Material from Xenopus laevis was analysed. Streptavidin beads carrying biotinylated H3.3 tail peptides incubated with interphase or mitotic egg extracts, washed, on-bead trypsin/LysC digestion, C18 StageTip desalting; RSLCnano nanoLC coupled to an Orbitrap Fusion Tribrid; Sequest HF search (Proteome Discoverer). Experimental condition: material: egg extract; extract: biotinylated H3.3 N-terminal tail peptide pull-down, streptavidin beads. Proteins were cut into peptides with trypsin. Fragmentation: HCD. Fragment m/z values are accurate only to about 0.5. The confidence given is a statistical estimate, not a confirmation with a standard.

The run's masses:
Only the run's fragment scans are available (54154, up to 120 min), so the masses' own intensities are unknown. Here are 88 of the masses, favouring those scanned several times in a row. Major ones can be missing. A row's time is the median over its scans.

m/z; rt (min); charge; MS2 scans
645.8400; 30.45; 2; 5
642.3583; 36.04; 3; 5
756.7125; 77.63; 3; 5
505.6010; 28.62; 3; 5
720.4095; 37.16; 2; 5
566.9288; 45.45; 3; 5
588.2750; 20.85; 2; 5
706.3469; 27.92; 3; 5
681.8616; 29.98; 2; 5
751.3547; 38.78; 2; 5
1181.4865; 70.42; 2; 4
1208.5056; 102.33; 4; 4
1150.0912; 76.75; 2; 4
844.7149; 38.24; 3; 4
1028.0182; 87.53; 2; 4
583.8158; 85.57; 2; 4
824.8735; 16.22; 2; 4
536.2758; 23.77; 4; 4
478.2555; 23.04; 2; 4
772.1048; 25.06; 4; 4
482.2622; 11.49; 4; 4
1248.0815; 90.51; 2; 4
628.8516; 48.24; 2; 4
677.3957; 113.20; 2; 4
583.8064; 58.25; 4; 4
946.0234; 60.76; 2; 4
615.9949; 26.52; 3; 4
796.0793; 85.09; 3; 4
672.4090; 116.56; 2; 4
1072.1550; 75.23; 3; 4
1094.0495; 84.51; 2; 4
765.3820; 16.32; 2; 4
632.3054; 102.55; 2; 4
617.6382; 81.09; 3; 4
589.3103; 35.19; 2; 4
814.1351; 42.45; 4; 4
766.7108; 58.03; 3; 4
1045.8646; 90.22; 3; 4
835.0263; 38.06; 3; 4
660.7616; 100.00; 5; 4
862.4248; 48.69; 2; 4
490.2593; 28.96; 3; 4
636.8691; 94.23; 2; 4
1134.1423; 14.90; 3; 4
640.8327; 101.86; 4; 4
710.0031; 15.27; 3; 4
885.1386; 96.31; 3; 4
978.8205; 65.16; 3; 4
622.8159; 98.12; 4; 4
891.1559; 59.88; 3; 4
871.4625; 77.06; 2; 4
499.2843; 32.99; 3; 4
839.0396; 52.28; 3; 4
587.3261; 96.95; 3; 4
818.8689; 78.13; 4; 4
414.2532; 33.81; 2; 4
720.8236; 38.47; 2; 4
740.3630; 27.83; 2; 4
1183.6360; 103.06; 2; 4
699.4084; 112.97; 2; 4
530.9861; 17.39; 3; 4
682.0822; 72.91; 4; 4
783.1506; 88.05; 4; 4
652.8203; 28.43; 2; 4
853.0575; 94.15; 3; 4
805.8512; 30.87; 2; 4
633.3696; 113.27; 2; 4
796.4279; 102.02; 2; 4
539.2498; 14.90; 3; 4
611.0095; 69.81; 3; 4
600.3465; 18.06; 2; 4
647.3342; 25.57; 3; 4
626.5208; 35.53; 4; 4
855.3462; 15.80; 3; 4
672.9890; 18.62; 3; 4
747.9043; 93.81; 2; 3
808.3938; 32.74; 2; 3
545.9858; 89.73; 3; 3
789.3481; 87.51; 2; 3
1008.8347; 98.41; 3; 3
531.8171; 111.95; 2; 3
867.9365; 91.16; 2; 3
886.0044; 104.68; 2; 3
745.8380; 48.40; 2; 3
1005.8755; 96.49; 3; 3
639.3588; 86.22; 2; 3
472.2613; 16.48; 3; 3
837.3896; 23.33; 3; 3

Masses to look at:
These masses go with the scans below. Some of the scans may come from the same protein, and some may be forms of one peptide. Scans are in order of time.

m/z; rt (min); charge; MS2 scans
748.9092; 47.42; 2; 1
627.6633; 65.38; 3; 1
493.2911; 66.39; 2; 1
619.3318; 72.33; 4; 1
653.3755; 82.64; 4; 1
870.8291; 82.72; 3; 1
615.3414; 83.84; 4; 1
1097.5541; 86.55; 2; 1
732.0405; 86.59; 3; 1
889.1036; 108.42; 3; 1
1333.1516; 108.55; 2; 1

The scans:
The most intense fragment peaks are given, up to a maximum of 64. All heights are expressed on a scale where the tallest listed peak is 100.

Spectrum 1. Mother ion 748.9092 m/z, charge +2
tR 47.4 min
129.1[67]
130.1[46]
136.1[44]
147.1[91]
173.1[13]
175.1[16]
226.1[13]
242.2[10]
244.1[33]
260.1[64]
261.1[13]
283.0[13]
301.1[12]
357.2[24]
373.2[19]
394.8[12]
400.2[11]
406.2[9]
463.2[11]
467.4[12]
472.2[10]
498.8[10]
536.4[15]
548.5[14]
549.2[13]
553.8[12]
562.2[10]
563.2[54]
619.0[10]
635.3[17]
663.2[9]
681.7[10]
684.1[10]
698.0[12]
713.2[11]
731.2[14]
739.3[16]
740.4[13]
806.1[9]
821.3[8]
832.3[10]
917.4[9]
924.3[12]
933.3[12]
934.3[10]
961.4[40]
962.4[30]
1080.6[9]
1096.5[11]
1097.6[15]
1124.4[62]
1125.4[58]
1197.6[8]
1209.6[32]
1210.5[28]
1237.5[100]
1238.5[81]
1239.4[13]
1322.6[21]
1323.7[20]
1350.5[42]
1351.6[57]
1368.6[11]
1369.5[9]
Peak annotations: y1-H2O 129.1; immonium Y 136.1; y1 147.1; b2 173.1; y2-H2O 242.2; y2 260.1; b3-H2O 283.0; b3 301.1; y3 373.2; b4 400.2; y4 536.4; y8^2 549.2; b7 832.3; b8 961.4; b8 isotope 962.4; y8 1097.6; b9 1124.4; b10 1237.5; b10 isotope 1238.5; b11 1350.5
Possible sequences: {"ATQVFREEYLLK": "99%"}
Source protein: Nucleoporin 88kDa L homeolog (nup88.L, Q4KLQ6)

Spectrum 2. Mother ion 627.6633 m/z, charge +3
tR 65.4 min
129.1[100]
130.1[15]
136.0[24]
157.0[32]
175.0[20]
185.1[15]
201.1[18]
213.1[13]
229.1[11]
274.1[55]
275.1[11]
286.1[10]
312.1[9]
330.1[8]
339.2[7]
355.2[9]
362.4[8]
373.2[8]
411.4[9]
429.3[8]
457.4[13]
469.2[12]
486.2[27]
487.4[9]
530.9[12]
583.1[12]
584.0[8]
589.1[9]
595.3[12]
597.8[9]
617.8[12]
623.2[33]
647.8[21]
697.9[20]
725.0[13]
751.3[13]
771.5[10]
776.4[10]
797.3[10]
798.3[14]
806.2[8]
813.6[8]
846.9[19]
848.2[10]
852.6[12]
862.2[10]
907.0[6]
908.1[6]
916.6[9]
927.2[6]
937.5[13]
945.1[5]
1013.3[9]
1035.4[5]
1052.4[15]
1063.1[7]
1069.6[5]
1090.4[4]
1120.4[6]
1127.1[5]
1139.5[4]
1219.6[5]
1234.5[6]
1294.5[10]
Peak annotations: a2 129.1; b2 157.0; y1 175.0; y2 274.1; b3 286.1; y5^2 312.1; b4-H2O 355.2; b4 373.2; y4 or b5 486.2; y5 623.2; y10^2 647.8; y6 751.3; y13^2 797.3; y14^2 862.2; y7 937.5; y8-NH3 1035.4; y8 1052.4; y10 1294.5
Possible sequences: {"GVESIVEIDWKHPDVR selected as M+2": "99%"}
Source protein: Eukaryotic translation initiation factor 2D (eif2d.S, A1L106)

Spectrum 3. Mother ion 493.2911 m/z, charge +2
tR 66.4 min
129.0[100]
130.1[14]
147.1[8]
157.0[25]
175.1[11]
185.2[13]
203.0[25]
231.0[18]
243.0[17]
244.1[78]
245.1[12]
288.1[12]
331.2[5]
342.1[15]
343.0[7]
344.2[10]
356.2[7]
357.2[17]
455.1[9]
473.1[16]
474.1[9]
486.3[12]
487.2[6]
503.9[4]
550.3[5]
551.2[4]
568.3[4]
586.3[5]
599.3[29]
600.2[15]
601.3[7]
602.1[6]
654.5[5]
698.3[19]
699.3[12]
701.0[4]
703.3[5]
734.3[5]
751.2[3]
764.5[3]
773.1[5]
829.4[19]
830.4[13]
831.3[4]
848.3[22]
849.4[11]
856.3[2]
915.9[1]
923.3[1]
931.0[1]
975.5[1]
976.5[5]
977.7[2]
Peak annotations: a2 129.0; y1 147.1; b2 157.0; y2 244.1; b3 288.1; y3 357.2; y4 486.3; y5 599.3; y5 isotope 600.2; y6 698.3; y7 829.4; y7 isotope 830.4
Possible sequences: {"GVMVLEIPK": "99%"}
Source protein: Nucleoporin 88kDa L homeolog (nup88.L, Q4KLQ6)

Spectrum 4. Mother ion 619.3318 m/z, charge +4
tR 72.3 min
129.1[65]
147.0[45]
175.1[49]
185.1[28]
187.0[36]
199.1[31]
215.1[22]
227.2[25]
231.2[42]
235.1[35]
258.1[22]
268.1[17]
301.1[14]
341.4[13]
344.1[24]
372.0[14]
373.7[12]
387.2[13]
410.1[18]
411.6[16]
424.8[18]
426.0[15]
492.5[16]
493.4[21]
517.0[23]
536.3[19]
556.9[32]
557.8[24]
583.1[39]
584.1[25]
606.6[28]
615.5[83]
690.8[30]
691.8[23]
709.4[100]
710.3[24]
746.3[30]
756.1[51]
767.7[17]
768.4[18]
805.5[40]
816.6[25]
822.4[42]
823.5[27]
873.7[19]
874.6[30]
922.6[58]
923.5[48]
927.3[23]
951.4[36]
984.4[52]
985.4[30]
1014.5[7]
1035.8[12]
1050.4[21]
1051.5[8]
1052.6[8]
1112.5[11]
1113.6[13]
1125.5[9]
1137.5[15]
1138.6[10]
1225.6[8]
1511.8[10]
Peak annotations: a2 147.0; y1 or b2 175.1; b3-H2O 258.1; b4-H2O 387.2; b15^3 517.0; y4-H2O 536.3; y9^2 556.9; y15^3 583.1; y10^2 606.6; b14^2 746.3; y13^2 756.1; y20^3 or b21^3 767.7; y14^2 805.5; y16^2 922.6; y7 927.3; y8 984.4; y8 isotope 985.4; y18^2 1035.8; y9 1112.5
Possible sequences: {"SSTEILPHVLADVKGPFEEHIR": "99%"}
Source protein: Nucleoporin 88kDa L homeolog (nup88.L, Q4KLQ6)

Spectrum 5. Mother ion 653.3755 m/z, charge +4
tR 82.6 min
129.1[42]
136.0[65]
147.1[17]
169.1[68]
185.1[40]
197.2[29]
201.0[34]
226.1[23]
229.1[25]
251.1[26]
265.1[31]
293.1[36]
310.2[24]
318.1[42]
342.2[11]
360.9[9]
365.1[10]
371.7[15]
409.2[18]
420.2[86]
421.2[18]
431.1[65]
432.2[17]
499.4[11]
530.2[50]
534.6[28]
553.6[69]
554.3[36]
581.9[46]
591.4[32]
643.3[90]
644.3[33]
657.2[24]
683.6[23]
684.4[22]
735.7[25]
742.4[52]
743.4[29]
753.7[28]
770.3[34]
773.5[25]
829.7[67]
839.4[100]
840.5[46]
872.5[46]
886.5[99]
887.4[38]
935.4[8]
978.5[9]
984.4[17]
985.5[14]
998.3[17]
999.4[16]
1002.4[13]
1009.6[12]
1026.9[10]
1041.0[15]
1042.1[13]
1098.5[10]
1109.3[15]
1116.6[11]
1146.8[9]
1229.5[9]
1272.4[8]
Peak annotations: y1-H2O 129.1; immonium Y 136.0; y1 147.1; a2 265.1; b2 293.1; y3 318.1; y7^2 371.7; y8^2 420.2; y4 431.1; y4 isotope 432.2; y5 530.2; b13^3 534.6; b14^3 553.6; b15^3 591.4; y6 643.3; y6 isotope 644.3; b5 657.2; y20^3 735.7; y7 742.4; y7 isotope 743.4; b6 770.3; y21^3 773.5; b14^2 829.7; y8 839.4; y8 isotope 840.5; b15^2 886.5; b16^2 or y9-NH3 935.4; b17^2 984.4; b8 998.3; y10 1009.6; b18^2 1041.0; a9 1098.5
Possible sequences: {"YELHNLLDKPQLHGIPVLVLGNK": "99%"}
Source protein: MGC114718 protein (arl10b.L, Q52KX1)

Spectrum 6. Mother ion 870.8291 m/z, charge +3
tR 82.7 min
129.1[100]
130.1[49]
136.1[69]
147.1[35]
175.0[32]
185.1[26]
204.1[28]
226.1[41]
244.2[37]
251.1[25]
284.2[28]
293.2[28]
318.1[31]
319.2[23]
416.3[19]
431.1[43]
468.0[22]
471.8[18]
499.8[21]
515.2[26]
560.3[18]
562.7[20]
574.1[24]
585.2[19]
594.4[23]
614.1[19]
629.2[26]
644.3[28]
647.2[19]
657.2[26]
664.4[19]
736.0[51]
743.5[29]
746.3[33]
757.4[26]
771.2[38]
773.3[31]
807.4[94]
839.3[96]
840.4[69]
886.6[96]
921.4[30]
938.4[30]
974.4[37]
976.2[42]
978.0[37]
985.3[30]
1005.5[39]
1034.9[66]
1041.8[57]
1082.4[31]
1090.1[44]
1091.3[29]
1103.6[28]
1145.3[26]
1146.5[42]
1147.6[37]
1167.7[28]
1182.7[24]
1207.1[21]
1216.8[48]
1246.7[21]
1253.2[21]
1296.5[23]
Same neutral mass as scan 5, in a different charge state and at about the same time. Shared peaks include scan 5's b2, b5, b15^2, y1, y3, y4, y8 and y20^3.
Peak annotations: immonium Y 136.1; y1 147.1; b2 293.2; y3 318.1; y4 431.1; b8^2 499.8; a4 515.2; y11^2 574.1; a5 629.2; b5 657.2; y20^3 736.0; y15^2 807.4; y8 839.3; b15^2 886.6; y17^2 921.4; y18^2 978.0; y19^2 1034.9; y20^2 1103.6; y11 1146.5; y11 isotope 1147.6
Possible sequences: {"YELHNLLDKPQLHGIPVLVLGNK": "99%"}
Source protein: MGC114718 protein (arl10b.L, Q52KX1)

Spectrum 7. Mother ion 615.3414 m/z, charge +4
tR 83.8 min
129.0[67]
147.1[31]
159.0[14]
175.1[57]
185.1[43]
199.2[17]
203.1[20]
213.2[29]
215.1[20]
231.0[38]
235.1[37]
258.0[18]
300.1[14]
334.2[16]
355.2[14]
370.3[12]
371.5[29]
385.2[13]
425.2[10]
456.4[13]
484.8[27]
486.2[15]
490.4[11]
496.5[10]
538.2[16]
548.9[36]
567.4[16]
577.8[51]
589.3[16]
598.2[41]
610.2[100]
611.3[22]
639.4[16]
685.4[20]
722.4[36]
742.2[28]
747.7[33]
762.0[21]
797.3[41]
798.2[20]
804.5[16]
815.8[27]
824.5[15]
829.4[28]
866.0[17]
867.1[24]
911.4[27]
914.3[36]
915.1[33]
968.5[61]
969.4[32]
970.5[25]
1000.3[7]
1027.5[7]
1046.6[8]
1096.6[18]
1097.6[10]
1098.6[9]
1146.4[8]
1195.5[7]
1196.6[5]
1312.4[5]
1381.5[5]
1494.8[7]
Peak annotations: a2 147.1; y1 175.1; b4^2 203.1; y3^2 213.2; b3-H2O 258.0; y5^2 334.2; y3 425.2; y7^2 456.4; y8^2 484.8; y4 538.2; y9^2 or b16^3 548.9; y15^3 577.8; b17^3 598.2; y16^3 610.2; y18^3 685.4; y13^2 747.7; y14^2 797.3; y15^2 866.0; y7 911.4; y16^2 914.3; y8 968.5; y8 isotope 969.4; y18^2 1027.5; y9 1096.6; y9 isotope 1097.6; y10 1195.5; y10 isotope 1196.6; y12 1381.5; y13 1494.8
Possible sequences: {"SSTEILPHVLADVKGPFEIHIR": "99%"}
Source protein: a variant or close relative of Nucleoporin 88kDa L homeolog (nup88.L, Q4KLQ6)

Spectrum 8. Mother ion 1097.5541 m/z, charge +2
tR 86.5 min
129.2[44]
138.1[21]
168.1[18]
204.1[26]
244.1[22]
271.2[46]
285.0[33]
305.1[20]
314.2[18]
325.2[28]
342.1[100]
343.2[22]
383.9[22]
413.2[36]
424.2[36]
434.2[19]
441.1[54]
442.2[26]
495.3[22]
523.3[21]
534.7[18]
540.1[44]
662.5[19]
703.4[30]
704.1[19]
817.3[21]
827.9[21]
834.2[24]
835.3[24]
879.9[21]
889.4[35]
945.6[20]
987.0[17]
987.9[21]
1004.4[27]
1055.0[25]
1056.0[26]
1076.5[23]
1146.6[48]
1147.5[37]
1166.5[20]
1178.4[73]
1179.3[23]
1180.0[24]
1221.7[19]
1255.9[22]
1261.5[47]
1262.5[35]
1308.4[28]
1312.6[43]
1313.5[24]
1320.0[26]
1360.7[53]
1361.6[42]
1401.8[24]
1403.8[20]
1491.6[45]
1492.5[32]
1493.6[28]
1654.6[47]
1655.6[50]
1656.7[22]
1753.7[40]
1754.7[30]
Peak annotations: a2 or y1-H2O 129.2; b3 271.2; y3 305.1; a4 314.2; b4-NH3 325.2; b4 342.1; a5 413.2; b5-NH3 424.2; y4 434.2; b5 441.1; b6-NH3 523.3; b6 540.1; b7 703.4; b8-NH3 817.3; y15^2 827.9; b8 834.2; y8 889.4; b18^2 945.6; y9 1004.4; y11 1146.6; y11 isotope 1147.5; y12 1261.5; y12 isotope 1262.5; y13 1360.7; y13 isotope 1361.6; y14 1491.6; y14 isotope 1492.5; y15 1654.6; y15 isotope 1655.6; y16 1753.7; y16 isotope 1754.7
Possible sequences: {"GVNAVVYMVDAADLDKVEASK": "99%"}
Source protein: MGC114718 protein (arl10b.L, Q52KX1)

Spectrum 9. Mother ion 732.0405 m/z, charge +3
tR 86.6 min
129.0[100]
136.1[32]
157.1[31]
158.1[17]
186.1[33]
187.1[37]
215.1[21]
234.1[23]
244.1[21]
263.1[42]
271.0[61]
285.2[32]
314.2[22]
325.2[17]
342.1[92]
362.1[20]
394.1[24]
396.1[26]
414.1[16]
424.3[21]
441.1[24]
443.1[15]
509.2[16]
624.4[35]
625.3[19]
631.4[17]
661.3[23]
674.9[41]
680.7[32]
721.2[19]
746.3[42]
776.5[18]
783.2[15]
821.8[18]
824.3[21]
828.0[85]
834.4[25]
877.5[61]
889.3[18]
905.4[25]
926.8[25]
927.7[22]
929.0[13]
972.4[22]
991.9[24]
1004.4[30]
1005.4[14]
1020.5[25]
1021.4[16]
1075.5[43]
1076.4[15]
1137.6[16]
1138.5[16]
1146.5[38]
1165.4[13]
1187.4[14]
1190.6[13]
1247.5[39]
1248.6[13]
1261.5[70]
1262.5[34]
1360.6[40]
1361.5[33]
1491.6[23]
Same neutral mass as scan 8, at another charge and at about the same time. Shared peaks include that scan's b8, y8, y9, y11, y12, y13, y14 and y15^2.
Peak annotations: a2 or y1-H2O 129.0; immonium Y 136.1; b2 157.1; y2 234.1; b3 271.0; b4 342.1; b5 441.1; y12^2 631.4; y6 661.3; y13^2 680.7; y14^2 746.3; y15^2 828.0; b8 834.4; y16^2 877.5; y8 889.3; a9 905.4; y17^2 926.8; b19-NH3^2 or b19-H2O^2 972.4; y9 1004.4; y9 isotope 1005.4; y10 1075.5; y10 isotope 1076.4; y11 1146.5; b12 1190.6; y12 1261.5; y12 isotope 1262.5; y13 1360.6; y13 isotope 1361.5; y14 1491.6
Possible sequences: {"GVNAVVYMVDAADLDKVEASK": "99%"}
Source protein: MGC114718 protein (arl10b.L, Q52KX1)

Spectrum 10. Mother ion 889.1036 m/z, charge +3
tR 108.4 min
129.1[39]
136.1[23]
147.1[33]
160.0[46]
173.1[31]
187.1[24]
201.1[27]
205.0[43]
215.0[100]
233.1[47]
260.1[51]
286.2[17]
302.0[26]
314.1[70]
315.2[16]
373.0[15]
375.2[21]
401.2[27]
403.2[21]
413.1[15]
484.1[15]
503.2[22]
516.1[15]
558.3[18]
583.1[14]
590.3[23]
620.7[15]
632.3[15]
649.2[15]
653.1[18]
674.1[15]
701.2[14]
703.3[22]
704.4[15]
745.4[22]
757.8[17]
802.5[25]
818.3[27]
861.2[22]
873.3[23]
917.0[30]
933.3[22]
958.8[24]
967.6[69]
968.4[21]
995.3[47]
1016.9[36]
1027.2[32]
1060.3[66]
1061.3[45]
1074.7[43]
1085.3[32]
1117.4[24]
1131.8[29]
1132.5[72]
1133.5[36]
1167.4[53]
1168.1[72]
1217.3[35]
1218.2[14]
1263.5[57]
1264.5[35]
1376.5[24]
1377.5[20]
Peak annotations: y1-H2O 129.1; y1 147.1; a2 205.0; b2-H2O 215.0; b2 233.1; y2 260.1; y3 375.2; b4 403.2; y5 503.2; y6 590.3; y12^2 632.3; y7 703.3; y14^2 745.4; y8 818.3; y17^2 917.0; y9 933.3; y18^2 967.6; y19^2 1016.9; y20^2 1074.7; y21^2 1131.8; y11 1132.5; y11 isotope 1133.5; y22^2 1167.4; y23^2 1217.3; y12 1263.5; y12 isotope 1264.5; y13 1376.5; y13 isotope 1377.5
Possible sequences: {"MTVADDVTLDDLIMAKDDLSGADIK": "99%"}
Source protein: 26S proteasome regulatory subunit 4 (XELAEV_18041326mg, A0A974C1W1)

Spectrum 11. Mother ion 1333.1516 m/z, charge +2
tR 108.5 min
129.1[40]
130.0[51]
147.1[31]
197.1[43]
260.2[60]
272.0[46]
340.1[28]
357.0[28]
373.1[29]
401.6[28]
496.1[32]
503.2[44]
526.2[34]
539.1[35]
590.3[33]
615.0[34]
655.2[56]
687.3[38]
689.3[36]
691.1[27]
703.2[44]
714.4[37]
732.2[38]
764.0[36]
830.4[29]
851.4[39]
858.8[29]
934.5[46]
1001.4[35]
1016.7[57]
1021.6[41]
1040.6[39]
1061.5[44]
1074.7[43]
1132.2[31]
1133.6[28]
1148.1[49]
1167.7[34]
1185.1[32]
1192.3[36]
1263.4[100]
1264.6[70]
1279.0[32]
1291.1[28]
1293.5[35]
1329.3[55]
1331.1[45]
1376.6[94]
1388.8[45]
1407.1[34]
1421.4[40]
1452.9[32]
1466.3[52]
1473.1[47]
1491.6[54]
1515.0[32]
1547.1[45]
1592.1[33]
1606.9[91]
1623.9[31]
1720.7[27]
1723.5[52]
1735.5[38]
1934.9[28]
Same neutral mass as scan 10, at another charge and at about the same time. The peaks in common include that scan's y2, y5, y6, y12, y13, y20^2, y21^2 and y22^2.
Peak annotations: y1-H2O 129.1; y1 147.1; y2 260.2; y5 503.2; y6 590.3; y13^2 689.3; b7 732.2; y10 1061.5; y20^2 1074.7; y21^2 1132.2; y22^2 1167.7; y12 1263.4; y12 isotope 1264.6; y13 1376.6; a18 1934.9
Possible sequences: {"MTVADDVTLDDLIMAKDDLSGADIK": "99%"}
Source protein: 26S proteasome regulatory subunit 4 (XELAEV_18041326mg, A0A974C1W1)

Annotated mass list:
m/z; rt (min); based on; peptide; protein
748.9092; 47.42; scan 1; ATQVFREEYLLK; nup88.L
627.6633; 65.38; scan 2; GVESIVEIDWKHPDVR selected as M+2; eif2d.S
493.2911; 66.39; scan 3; GVMVLEIPK; nup88.L
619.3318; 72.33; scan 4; SSTEILPHVLADVKGPFEEHIR; nup88.L
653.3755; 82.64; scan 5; YELHNLLDKPQLHGIPVLVLGNK; arl10b.L
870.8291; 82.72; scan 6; YELHNLLDKPQLHGIPVLVLGNK; arl10b.L
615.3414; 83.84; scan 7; SSTEILPHVLADVKGPFEIHIR; a variant or close relative of nup88.L
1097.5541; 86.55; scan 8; GVNAVVYMVDAADLDKVEASK; arl10b.L
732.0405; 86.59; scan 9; GVNAVVYMVDAADLDKVEASK; arl10b.L
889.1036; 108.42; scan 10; MTVADDVTLDDLIMAKDDLSGADIK; 26S proteasome regulatory subunit 4 (A0A974C1W1)
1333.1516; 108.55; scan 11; MTVADDVTLDDLIMAKDDLSGADIK; 26S proteasome regulatory subunit 4 (A0A974C1W1)

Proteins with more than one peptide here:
- Scans 1, 3, 4 and 7: 4 peptides of Nucleoporin 88kDa L homeolog (nup88.L, Q4KLQ6) or of its close relatives.
- Scans 5, 6, 8 and 9: 2 peptides of MGC114718 protein (arl10b.L, Q52KX1). These scans cover residues 88-131 of its 186 residues.